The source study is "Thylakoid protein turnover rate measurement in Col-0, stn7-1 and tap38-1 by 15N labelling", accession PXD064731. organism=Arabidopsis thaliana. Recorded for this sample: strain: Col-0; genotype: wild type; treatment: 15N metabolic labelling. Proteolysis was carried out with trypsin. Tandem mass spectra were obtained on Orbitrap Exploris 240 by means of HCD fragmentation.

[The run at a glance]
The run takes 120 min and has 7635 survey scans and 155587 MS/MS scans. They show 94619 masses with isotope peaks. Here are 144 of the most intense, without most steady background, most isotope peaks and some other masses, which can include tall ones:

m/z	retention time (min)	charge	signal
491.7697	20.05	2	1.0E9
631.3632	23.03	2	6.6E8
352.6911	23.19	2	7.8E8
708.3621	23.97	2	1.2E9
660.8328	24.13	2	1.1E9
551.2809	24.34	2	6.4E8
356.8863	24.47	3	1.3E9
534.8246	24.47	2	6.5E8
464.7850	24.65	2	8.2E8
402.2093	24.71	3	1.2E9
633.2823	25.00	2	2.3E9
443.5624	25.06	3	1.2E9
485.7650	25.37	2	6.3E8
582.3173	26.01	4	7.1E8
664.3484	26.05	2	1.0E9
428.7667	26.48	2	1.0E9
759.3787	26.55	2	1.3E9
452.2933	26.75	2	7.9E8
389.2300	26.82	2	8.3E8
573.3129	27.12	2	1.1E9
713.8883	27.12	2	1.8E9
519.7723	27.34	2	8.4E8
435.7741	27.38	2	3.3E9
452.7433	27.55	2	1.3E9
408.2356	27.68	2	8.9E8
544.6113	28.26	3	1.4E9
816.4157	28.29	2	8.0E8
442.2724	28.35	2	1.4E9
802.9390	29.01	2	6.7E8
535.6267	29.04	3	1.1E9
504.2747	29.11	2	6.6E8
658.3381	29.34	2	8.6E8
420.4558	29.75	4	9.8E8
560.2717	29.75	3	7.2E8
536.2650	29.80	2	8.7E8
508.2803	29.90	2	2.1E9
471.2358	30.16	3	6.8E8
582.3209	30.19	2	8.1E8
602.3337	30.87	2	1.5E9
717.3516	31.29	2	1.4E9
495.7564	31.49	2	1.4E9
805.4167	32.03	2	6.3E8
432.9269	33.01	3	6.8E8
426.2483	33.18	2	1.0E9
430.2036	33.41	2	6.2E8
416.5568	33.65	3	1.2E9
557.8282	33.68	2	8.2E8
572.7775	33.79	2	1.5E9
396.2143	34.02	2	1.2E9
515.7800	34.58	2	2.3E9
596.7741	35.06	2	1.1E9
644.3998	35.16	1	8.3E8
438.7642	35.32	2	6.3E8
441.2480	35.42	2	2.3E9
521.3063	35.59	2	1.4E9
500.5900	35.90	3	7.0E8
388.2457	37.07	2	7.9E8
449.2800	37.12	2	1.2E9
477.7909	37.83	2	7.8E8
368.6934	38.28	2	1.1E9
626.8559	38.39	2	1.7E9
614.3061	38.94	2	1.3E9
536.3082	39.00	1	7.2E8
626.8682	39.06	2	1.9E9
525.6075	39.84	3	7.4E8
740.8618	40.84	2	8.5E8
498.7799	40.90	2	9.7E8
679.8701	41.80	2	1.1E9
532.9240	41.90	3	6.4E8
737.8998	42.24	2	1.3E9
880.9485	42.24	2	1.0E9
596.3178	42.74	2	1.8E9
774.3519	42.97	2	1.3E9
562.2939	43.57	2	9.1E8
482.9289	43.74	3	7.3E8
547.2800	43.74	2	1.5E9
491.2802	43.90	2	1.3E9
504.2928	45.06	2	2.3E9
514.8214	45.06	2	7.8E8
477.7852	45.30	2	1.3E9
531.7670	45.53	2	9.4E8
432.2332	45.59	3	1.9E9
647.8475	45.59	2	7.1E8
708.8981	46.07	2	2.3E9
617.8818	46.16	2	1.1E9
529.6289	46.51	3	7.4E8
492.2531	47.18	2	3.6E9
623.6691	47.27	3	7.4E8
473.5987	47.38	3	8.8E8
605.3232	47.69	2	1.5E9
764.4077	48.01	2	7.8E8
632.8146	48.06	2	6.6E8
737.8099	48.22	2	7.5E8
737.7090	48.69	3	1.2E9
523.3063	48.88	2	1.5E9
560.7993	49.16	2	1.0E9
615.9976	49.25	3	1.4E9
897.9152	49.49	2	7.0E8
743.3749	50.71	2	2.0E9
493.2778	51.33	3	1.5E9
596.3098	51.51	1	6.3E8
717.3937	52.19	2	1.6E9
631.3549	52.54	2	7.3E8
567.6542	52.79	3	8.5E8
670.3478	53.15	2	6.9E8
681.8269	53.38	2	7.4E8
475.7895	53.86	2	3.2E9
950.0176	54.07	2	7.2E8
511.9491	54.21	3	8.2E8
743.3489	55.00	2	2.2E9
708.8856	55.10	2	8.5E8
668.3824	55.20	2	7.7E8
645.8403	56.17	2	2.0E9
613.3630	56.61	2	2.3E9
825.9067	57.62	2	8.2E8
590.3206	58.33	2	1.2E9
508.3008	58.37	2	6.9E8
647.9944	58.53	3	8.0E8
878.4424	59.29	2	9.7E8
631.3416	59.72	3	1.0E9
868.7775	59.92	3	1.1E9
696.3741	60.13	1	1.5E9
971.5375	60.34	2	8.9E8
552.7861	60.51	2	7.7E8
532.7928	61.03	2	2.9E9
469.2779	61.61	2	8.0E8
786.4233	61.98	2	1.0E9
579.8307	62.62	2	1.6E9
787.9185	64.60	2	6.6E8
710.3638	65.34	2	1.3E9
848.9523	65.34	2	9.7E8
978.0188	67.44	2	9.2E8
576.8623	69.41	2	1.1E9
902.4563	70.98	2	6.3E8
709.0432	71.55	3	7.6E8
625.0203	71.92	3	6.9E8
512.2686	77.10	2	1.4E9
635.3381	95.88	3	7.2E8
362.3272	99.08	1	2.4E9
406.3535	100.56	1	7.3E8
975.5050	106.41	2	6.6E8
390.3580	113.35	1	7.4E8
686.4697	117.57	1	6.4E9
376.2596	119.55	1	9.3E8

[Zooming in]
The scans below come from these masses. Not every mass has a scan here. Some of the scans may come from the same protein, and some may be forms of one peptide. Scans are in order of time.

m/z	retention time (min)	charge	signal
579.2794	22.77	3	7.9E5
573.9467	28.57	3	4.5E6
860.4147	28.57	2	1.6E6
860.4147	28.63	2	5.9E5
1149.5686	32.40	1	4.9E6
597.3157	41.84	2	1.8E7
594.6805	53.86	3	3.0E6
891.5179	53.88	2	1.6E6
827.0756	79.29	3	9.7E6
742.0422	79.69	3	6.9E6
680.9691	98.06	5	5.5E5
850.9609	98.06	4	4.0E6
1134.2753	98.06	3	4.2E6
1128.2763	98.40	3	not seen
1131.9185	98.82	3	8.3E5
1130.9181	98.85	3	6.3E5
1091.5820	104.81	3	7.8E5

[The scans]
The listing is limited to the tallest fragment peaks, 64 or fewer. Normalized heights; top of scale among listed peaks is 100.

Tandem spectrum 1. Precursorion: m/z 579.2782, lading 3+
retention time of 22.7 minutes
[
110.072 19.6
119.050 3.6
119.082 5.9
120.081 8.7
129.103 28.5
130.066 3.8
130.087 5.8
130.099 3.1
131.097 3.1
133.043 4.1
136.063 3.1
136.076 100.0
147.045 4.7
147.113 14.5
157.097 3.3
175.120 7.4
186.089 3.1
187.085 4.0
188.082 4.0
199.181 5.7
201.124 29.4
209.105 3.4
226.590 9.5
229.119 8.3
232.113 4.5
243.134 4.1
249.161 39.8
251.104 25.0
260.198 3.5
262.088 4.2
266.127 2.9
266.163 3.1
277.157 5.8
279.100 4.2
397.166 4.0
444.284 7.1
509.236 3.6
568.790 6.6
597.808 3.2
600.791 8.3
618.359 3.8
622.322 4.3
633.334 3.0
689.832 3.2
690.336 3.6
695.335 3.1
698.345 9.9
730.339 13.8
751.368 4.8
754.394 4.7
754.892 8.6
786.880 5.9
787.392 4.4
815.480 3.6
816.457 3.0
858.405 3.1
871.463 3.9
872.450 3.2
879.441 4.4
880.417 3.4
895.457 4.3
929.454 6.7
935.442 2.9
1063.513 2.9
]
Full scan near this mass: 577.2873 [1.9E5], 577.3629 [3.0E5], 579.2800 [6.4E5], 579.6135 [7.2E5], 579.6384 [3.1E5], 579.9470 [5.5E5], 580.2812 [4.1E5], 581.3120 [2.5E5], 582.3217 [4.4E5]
Call: YIC(cam)VHQQESM(ox)PSLK (prob. 99%)
Protein: hypothetical protein (At5g48790, A0A178UIU7)
Ion assignments: 110.072: immonium H; 129.103: y1-H2O; 130.087: y1-NH3; 133.043: immonium C(cam); 136.076: immonium Y; 147.113: y1; 201.124: int(SL); 249.161: a2; 260.198: y2; 266.127: int(HQ); 277.157: b2; 397.166: int(C(cam)VH); 444.284: y4; 568.790: y10-CH4SO++; 600.791: y10++; 698.345: y12-CH4SO++; 730.339: y12++; 786.880: y13++; 1063.513: y9

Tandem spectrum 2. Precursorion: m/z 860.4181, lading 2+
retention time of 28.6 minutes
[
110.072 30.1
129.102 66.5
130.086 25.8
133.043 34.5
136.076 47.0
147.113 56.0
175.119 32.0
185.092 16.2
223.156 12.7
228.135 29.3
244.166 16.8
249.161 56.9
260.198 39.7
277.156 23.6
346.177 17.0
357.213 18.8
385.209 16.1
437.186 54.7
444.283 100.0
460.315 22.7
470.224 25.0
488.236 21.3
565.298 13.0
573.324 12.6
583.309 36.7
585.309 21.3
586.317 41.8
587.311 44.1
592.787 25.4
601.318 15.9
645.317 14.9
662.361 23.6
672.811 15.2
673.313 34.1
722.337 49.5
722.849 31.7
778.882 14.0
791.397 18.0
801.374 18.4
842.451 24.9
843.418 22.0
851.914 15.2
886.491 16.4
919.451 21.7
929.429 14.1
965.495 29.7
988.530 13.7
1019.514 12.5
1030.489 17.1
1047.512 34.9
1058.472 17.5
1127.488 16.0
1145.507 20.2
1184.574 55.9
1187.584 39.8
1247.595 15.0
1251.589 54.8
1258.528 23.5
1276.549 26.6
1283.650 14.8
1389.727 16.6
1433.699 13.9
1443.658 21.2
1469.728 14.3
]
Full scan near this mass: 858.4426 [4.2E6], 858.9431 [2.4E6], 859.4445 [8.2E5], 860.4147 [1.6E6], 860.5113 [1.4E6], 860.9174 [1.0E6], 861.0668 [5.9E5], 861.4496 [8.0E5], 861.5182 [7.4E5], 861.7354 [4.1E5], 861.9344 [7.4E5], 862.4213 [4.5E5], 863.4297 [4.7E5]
Relative to scan 1, this peptide measures about 15.99 Da lighter. Shared peaks include that scan's b2, y1, y2 and y4. Moved by the same mass, divided by the ion's charge: that scan's y9 to 1047.512, y10++ to 592.787, y12++ to 722.337, y13++ to 778.882.
Call: YIC(cam)VHQQESMPSLK (prob. 99%)
Protein: hypothetical protein (At5g48790, A0A178UIU7)
Ion assignments: 110.072: immonium H; 129.102: y1-H2O; 130.086: y1-NH3; 133.043: immonium C(cam); 136.076: immonium Y; 147.113: y1; 185.092: int(PS); 249.161: a2; 260.198: y2; 277.156: b2; 437.186: b3; 444.283: y4; 592.787: y10++; 645.317: a5; 662.361: y6; 673.313: b5; 722.337: y12++; 778.882: y13++; 791.397: y7; 801.374: b6; 919.451: y8; 929.429: b7; 1030.489: y9-NH3; 1047.512: y9; 1058.472: b8; 1127.488: b9-H2O; 1145.507: b9; 1184.574: y10; 1258.528: b10-H2O; 1276.549: b10; 1283.650: y11; 1443.658: y12

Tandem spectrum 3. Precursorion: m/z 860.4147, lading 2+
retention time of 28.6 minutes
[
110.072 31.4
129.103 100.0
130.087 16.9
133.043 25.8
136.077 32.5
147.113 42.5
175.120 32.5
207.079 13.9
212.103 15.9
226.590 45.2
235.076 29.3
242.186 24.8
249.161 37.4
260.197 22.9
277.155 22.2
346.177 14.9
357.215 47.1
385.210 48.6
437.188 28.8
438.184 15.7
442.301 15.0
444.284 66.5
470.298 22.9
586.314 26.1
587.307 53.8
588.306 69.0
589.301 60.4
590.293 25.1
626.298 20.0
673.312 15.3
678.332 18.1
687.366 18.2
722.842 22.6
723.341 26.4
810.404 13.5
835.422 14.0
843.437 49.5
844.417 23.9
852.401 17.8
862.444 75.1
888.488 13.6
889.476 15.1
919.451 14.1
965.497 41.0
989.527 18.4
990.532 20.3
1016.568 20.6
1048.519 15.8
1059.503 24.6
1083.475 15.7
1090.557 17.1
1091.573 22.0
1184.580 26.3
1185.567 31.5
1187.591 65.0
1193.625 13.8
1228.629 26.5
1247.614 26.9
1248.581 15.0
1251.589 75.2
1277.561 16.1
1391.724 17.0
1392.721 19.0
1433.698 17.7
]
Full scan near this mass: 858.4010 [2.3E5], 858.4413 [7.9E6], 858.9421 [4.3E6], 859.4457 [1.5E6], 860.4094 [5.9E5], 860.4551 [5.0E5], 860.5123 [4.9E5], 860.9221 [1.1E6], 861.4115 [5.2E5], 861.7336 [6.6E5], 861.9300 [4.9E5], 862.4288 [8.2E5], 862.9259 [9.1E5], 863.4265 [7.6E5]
The same precursor as scan 2 and at about the same time. Shared peaks include that scan's b2, b3, b5, y1, y2, y4, y8 and y10.
Call: YIC(cam)VHQQESMPSLK (prob. 99%)
Protein: hypothetical protein (At5g48790, A0A178UIU7)
Ion assignments: 110.072: immonium H; 129.103: y1-H2O; 130.087: y1-NH3; 133.043: immonium C(cam); 136.077: immonium Y; 147.113: y1; 242.186: y2-H2O; 249.161: a2; 260.197: y2; 277.155: b2; 437.188: b3; 444.284: y4; 673.312: b5; 919.451: y8; 1184.580: y10

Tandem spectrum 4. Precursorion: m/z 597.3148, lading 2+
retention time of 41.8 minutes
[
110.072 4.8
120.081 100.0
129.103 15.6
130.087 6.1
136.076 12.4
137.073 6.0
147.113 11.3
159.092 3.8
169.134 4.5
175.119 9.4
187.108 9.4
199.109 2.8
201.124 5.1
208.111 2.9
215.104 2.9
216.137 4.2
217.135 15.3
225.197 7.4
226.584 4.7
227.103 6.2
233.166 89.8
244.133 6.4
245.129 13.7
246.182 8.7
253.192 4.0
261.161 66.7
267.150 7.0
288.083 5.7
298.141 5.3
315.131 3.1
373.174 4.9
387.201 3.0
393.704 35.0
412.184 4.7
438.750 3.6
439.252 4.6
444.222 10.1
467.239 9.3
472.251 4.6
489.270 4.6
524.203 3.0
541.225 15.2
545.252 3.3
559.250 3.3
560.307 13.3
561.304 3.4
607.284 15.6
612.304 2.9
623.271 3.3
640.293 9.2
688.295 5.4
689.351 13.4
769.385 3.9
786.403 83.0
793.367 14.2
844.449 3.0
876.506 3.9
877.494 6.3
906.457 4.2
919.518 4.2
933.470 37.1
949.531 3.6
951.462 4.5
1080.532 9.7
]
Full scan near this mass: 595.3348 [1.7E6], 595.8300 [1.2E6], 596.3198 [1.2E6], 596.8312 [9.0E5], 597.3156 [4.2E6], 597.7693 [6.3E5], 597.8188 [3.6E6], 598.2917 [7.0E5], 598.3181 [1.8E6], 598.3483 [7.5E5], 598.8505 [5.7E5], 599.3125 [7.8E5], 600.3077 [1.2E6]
Call: IFFPEANEVK (prob. 99%)
Protein: hypothetical protein (At5g48790, A0A178UIU7)
Ion assignments: 120.081: immonium F; 129.103: y1-H2O; 130.087: y1-NH3; 147.113: y1; 199.109: int(PE-CO); 217.135: int(FP-CO); 227.103: int(PE); 233.166: a2; 245.129: int(FP); 246.182: y2; 261.161: b2; 298.141: int(PEA); 315.131: int(EAN); 393.704: y7++; 412.184: int(PEAN); 467.239: y8++; 489.270: y4; 541.225: int(PEANE); 560.307: y5; 640.293: int(PEANEV); 689.351: y6; 786.403: y7; 933.470: y8; 1080.532: y9

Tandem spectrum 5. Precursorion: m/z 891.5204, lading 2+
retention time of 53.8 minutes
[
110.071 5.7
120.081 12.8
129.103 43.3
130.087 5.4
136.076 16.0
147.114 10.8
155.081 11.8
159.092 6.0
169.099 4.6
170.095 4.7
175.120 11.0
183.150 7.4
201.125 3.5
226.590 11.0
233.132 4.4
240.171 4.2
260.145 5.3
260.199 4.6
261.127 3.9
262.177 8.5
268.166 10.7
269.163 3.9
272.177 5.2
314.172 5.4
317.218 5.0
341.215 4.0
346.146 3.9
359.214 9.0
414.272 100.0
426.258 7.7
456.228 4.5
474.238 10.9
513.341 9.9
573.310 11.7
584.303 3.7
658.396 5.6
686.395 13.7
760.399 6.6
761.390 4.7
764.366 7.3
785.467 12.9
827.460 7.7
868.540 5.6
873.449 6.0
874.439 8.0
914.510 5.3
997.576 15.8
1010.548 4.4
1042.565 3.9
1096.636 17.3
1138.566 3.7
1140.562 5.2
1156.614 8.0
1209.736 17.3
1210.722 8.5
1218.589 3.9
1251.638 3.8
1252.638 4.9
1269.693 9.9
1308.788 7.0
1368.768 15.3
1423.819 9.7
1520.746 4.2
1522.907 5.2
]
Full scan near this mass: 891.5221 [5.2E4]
Call: KMVDVLVEQNIVPGIK (prob. 99%)
Protein: Fructose-bisphosphate aldolase 1, chloroplastic (FBA1, Q9SJU4) (or a close relative)
Ion assignments: 129.103: y1-H2O; 130.087: y1-NH3; 147.114: y1; 155.081: int(PG); 260.145: b2; 260.199: y2; 268.166: int(PGI); 314.172: int(VDV); 317.218: y3; 346.146: int(MVD); 359.214: b3; 414.272: y4; 426.258: y8-NH3++; 456.228: b4-H2O; 474.238: b4; 513.341: y5; 573.310: b5; 658.396: a6; 686.395: b6; 785.467: b7; 827.460: y15++; 868.540: y8; 914.510: b8; 997.576: y9; 1042.565: b9; 1096.636: y10; 1156.614: b10; 1209.736: y11; 1269.693: b11; 1308.788: y12; 1368.768: b12; 1423.819: y13; 1522.907: y14

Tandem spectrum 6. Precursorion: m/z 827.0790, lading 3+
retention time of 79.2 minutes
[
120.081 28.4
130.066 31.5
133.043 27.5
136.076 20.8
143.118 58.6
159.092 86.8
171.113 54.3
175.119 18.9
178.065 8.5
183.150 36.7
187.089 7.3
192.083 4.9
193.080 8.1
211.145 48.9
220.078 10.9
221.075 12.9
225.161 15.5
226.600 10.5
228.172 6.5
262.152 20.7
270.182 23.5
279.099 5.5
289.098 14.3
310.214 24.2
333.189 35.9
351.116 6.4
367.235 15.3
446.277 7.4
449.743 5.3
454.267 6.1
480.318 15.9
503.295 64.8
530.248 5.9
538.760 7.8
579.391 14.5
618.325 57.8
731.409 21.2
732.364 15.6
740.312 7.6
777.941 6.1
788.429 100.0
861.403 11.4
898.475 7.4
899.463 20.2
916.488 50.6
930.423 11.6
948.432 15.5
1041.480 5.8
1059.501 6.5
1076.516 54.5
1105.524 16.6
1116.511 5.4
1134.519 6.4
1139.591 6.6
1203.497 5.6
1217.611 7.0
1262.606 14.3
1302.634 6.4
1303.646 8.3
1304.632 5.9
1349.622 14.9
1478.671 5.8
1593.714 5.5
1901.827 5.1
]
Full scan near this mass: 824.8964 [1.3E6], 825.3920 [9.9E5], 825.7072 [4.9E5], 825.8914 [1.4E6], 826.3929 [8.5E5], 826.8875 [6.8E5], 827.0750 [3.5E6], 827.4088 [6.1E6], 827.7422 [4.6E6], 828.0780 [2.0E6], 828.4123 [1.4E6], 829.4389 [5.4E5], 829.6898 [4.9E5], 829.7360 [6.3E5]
Call: GLVPLVGSYDESWC(cam)QGLDGLASR (prob. 99%)
Protein: Fructose-bisphosphate aldolase 1, chloroplastic (FBA1, Q9SJU4)
Ion assignments: 133.043: immonium C(cam); 136.076: immonium Y; 143.118: a2; 159.092: immonium W; 171.113: b2; 175.119: y1; 183.150: int(PL-CO); 211.145: int(PL); 262.152: y2; 270.182: b3; 279.099: int(YD); 289.098: int(C(cam)Q); 310.214: int(LVP); 333.189: y3; 367.235: b4; 446.277: y4; 449.743: y9-H2O++; 454.267: int(PLVGS); 480.318: b5; 503.295: y5; 530.248: y10-NH3++; 538.760: y10++; 579.391: b6; 618.325: y6; 731.409: y7; 788.429: y8; 898.475: y9-H2O; 899.463: y9-NH3; 916.488: y9; 1059.501: y10-NH3; 1076.516: y10; 1105.524: y20++; 1217.611: b12; 1262.606: y11; 1349.622: y12; 1478.671: y13; 1593.714: y14

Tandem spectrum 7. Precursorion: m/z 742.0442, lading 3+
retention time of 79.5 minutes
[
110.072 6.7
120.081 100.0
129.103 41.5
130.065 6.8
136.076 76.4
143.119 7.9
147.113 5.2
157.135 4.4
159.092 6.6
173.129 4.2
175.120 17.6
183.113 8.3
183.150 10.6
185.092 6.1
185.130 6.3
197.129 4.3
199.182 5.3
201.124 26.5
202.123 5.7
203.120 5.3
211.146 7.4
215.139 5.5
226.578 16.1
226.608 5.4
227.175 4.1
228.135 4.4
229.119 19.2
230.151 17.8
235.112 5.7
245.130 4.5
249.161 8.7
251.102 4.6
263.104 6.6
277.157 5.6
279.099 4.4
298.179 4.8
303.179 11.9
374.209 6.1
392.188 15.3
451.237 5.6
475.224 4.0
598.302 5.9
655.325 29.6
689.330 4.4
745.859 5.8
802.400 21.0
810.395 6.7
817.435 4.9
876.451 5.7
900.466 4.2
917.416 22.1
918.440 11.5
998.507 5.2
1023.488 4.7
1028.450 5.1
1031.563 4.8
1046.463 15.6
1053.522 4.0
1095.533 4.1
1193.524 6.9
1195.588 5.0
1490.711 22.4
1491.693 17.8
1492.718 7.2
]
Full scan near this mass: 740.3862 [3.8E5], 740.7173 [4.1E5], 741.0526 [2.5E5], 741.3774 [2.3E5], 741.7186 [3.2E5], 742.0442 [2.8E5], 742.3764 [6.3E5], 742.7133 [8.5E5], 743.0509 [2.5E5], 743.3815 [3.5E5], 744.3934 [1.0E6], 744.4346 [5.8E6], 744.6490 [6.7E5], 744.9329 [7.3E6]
Call: LDYLTKPSLFEDFGFFER (prob. 99%)
Protein: hypothetical protein (At5g48790, A0A178UIU7)
Ion assignments: 120.081: immonium F; 136.076: immonium Y; 175.120: y1; 185.092: int(PS); 197.129: int(LT-H2O); 201.124: a2; 215.139: int(LT); 229.119: b2; 230.151: int(TK); 235.112: int(DF-CO); 249.161: int(YL-CO); 251.102: int(DY-CO); 263.104: int(DF); 277.157: int(YL); 279.099: int(DY); 298.179: int(PSL); 392.188: b3; 451.237: y3; 598.302: y4; 655.325: y5; 745.859: y12++; 802.400: y6; 917.416: y7; 998.507: y16++; 1028.450: y8-H2O; 1031.563: b9; 1046.463: y8; 1193.524: y9; 1490.711: y12

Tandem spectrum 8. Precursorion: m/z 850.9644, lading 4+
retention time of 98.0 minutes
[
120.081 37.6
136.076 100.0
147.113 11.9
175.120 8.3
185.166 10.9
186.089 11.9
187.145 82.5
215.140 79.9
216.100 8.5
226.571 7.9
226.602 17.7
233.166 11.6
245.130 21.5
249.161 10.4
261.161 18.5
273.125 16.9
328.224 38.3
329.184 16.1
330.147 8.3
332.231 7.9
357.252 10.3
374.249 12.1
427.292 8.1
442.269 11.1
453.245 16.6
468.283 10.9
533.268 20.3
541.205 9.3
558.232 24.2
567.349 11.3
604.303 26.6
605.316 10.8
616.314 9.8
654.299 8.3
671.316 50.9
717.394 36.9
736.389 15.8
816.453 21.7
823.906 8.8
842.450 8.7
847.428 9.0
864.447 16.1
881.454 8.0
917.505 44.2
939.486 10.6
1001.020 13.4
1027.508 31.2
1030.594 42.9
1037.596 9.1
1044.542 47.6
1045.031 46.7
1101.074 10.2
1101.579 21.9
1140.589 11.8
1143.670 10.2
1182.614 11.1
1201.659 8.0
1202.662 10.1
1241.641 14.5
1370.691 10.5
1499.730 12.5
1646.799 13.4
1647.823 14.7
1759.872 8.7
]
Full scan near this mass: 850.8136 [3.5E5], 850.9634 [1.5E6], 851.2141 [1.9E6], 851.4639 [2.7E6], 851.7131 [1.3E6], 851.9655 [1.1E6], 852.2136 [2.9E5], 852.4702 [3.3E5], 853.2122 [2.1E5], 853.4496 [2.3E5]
Call: TLLVSAPGLGQYISGAILFEETLYQSTTDGKK (prob. 90%)
Protein: Fructose-bisphosphate aldolase 1, chloroplastic (FBA1, Q9SJU4)
Ion assignments: 120.081: immonium F; 136.076: immonium Y; 147.113: y1; 186.089: int(GQ); 187.145: a2; 215.140: b2; 216.100: int(QS); 233.166: int(LF-CO); 261.161: int(LF); 328.224: b3; 329.184: int(ISGA); 332.231: y3; 427.292: b4; 453.245: int(PGLGQ); 567.349: b6-H2O; 616.314: int(PGLGQY); 736.389: y7; 823.906: y14++; 847.428: y8-NH3; 864.447: y8; 939.486: y26+++; 1001.020: y18++; 1027.508: y9; 1037.596: b11; 1044.542: y19++; 1101.074: y20++; 1101.579: y20++ 13C; 1140.589: y10; 1182.614: y21++; 1241.641: y11; 1370.691: y12; 1499.730: y13; 1646.799: y14; 1759.872: y15

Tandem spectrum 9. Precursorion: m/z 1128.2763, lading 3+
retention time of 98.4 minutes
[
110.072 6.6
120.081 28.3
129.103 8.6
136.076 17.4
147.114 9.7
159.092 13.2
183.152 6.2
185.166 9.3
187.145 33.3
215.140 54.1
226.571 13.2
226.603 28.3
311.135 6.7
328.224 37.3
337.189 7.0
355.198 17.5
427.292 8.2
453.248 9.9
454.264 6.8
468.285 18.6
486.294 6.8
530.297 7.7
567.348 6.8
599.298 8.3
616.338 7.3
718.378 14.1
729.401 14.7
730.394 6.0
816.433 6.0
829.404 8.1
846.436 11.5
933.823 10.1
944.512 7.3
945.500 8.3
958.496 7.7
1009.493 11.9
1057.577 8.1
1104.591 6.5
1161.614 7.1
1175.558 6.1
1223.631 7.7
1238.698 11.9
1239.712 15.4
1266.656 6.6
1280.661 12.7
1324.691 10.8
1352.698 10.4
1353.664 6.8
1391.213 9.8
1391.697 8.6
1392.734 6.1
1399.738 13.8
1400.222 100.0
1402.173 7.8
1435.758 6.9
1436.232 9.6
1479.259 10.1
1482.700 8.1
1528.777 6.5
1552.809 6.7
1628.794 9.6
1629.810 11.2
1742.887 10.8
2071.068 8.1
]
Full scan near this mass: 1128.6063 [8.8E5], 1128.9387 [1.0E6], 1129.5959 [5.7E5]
Call: TLLVSAPGLGQYISGAILFEETLYQSTTD(-h2o)GKK (prob. 30%); TLLVSAPGLGQYISGAILFEETLYQSTT(-h2o)DGKK (prob. 10%); other (prob. 60%)
Too few site-determining ions to place the modification firmly.
Protein: Fructose-bisphosphate aldolase 1, chloroplastic (FBA1, Q9SJU4), if the peptide is right
Ion assignments (best match): 120.081: immonium F; 129.103: y1-H2O; 136.076: immonium Y; 147.114: y1; 187.145: a2; 215.140: b2; 328.224: b3; 355.198: int(VSAP); 427.292: b4; 453.248: int(PGLGQ); 530.297: y5; 567.348: b6-H2O; 718.378: y7; 829.404: y8-NH3; 846.436: y8; 1009.493: y9; 1223.631: y11; 1391.213: y26-NH3++; 1628.794: y14; 1629.810: y14 13C

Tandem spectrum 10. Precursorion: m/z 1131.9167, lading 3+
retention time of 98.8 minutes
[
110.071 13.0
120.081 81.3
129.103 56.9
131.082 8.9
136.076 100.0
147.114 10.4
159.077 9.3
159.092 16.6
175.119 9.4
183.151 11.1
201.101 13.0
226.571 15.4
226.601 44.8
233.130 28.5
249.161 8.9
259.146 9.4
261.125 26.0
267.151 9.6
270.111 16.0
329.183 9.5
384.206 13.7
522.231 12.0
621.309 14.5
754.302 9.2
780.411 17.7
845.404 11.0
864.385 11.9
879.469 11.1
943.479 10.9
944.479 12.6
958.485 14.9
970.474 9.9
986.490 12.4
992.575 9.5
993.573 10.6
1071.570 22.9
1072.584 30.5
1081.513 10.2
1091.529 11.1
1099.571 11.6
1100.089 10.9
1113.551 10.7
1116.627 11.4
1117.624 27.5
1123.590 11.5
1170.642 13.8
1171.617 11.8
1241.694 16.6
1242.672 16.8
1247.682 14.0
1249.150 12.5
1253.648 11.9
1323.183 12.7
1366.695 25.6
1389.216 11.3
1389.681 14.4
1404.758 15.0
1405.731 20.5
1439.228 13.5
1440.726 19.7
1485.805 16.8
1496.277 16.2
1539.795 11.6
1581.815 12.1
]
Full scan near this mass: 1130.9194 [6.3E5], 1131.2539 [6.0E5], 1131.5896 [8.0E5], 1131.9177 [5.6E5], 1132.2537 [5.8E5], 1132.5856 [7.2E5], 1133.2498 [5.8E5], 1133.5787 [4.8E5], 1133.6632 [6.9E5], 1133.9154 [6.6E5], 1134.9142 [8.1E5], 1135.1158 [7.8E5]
Call: VKPEDELFLVAYPYFNVNEMLVVEELYK with an M+3 precursor (prob. 55%); VKPEDELFLVAYPYFN(deam)VNEMLVVEELYK with an M+2 precursor (prob. 30%)
Deamidation and a 13C precursor both add about 1 Da.
Protein: hypothetical protein (At5g48790, A0A178UIU7)
Ion assignments (best match): 120.081: immonium F; 129.103: y1-H2O; 136.076: immonium Y; 147.114: y1; 522.231: int(PYFN); 780.411: y6; 879.469: y7; 958.485: b8; 992.575: y8; 993.573: y8 13C; 1071.570: b9; 1123.590: y9; 1170.642: b10; 1241.694: b11; 1366.695: y11; 1404.758: b12

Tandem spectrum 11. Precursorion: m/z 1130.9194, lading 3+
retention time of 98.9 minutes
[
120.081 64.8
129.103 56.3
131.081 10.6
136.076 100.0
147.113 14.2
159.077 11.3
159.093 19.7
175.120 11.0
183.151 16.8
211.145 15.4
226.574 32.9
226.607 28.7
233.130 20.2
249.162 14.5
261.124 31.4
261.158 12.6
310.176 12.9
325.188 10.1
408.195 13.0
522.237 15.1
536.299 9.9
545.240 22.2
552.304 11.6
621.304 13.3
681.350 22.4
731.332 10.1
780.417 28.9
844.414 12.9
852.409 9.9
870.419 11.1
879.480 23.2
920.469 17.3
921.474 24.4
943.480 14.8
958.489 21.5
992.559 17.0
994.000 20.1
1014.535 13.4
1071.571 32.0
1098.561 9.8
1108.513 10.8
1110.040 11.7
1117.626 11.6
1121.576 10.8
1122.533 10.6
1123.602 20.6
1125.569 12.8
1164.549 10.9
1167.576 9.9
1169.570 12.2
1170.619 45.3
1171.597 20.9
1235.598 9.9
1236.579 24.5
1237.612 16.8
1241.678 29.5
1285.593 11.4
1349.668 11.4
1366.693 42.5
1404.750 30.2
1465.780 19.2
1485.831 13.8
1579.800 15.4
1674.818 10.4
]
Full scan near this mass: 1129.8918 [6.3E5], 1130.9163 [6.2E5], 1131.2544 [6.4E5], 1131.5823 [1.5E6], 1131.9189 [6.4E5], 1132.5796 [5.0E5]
Call: VKPEDELFLVAYPYFNVNEMLVVEELYK (prob. 99%)
Protein: hypothetical protein (At5g48790, A0A178UIU7)
Ion assignments: 120.081: immonium F; 129.103: y1-H2O; 136.076: immonium Y; 147.113: y1; 211.145: b2-NH3; 233.130: int(YP-CO); 261.124: int(YP); 261.158: int(LF); 310.176: y2; 408.195: int(PYF); 522.237: int(PYFN); 536.299: b9++; 552.304: y4; 621.304: int(PYFNV); 681.350: y5; 780.417: y6; 879.480: y7; 958.489: b8; 992.559: y8; 994.000: y16++; 1071.571: b9; 1123.602: y9; 1125.569: b19-H2O++; 1170.619: b10; 1241.678: b11; 1349.668: y11-NH3; 1366.693: y11; 1404.750: b12; 1465.780: y12; 1579.800: y13

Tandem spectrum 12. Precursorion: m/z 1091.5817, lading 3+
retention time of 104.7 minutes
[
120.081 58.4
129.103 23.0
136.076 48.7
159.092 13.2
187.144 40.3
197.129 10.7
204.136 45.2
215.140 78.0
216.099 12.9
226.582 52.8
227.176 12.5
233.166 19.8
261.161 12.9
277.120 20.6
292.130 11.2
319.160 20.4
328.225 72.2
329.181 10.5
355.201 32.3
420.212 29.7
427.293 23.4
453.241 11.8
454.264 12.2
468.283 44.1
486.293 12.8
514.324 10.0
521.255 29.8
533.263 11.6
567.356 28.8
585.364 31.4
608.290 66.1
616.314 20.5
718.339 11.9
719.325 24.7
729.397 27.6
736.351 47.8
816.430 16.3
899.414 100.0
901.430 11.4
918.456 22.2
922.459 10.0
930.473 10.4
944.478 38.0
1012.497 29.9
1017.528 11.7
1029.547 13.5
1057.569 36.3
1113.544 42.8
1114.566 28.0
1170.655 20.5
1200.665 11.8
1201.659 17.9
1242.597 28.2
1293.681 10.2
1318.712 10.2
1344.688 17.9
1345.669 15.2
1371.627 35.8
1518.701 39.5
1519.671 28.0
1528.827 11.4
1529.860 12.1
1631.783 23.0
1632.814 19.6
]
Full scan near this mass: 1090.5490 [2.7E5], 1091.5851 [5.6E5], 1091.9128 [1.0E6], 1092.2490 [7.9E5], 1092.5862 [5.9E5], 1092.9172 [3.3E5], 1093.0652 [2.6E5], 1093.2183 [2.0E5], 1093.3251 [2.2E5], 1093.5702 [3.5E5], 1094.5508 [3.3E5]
Against scan 8, the neutral mass is about 128.11 Da lighter. The peaks in common include that scan's b2, b3 and b4. Moved by the same mass: scan 8's y7 to 608.290 (y6 here), y8 to 736.351 (y7 here), y9 to 899.414 (y8 here), y10 to 1012.497 (y9 here), y11 to 1113.544 (y10 here).
Call: TLLVSAPGLGQYISGAILFEETLYQSTTDGK (prob. 99%)
Protein: Fructose-bisphosphate aldolase 1, chloroplastic (FBA1, Q9SJU4)
Ion assignments: 120.081: immonium F; 129.103: y1-H2O; 136.076: immonium Y; 187.144: a2; 197.129: b2-H2O; 204.136: y2; 215.140: b2; 216.099: int(QS); 227.176: int(LL); 233.166: int(LF-CO); 261.161: int(LF); 277.120: int(FE); 292.130: int(QY); 319.160: y3; 328.225: b3; 329.181: int(ISGA); 355.201: int(VSAP); 420.212: y4; 427.293: b4; 514.324: b5; 521.255: y5; 567.356: b6-H2O; 585.364: b6; 608.290: y6; 616.314: int(PGLGQY); 718.339: y7-H2O; 719.325: y7-NH3; 736.351: y7; 899.414: y8; 1012.497: y9; 1113.544: y10; 1200.665: b12; 1242.597: y11; 1344.688: y25++; 1371.627: y12; 1518.701: y13; 1528.827: b16; 1631.783: y14

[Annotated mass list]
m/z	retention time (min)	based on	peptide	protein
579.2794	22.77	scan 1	YIC(cam)VHQQESM(ox)PSLK	hypothetical protein (A0A178UIU7)
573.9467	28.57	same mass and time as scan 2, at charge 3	YIC(cam)VHQQESMPSLK	hypothetical protein (A0A178UIU7)
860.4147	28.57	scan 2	YIC(cam)VHQQESMPSLK	hypothetical protein (A0A178UIU7)
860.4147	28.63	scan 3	YIC(cam)VHQQESMPSLK	hypothetical protein (A0A178UIU7)
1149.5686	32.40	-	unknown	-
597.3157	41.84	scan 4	IFFPEANEVK	hypothetical protein (A0A178UIU7)
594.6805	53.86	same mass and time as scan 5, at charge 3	KMVDVLVEQNIVPGIK	FBA1 (or a close relative)
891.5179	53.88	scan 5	KMVDVLVEQNIVPGIK	FBA1 (or a close relative)
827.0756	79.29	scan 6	GLVPLVGSYDESWC(cam)QGLDGLASR	FBA1
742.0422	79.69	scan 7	LDYLTKPSLFEDFGFFER	hypothetical protein (A0A178UIU7)
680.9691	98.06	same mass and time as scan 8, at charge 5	TLLVSAPGLGQYISGAILFEETLYQSTTDGKK	FBA1
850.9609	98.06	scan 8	TLLVSAPGLGQYISGAILFEETLYQSTTDGKK	FBA1
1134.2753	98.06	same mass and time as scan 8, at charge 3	TLLVSAPGLGQYISGAILFEETLYQSTTDGKK	FBA1
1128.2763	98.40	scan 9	TLLVSAPGLGQYISGAILFEETLYQSTTD(-h2o)GKK (only a guess)	FBA1, if the peptide is right
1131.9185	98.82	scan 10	VKPEDELFLVAYPYFNVNEMLVVEELYK with an M+3 precursor (uncertain)	hypothetical protein (A0A178UIU7)
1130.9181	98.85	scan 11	VKPEDELFLVAYPYFNVNEMLVVEELYK	hypothetical protein (A0A178UIU7)
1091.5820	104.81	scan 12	TLLVSAPGLGQYISGAILFEETLYQSTTDGK	FBA1

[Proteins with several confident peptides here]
- Scans 1, 2, 3, 4, 7, 10 and 11: 4 peptides of hypothetical protein (At5g48790, A0A178UIU7). These scans cover residues 140-149, 163-180, 187-214 and 293-306 of its 316 residues.
- Scans 5, 6, 8 and 12: 4 peptides of Fructose-bisphosphate aldolase 1, chloroplastic (FBA1, Q9SJU4). These scans cover residues 101-147 and 151-173 of its 399 residues. 1 of the peptides could also come from a close relative. Scan 9 may belong here too.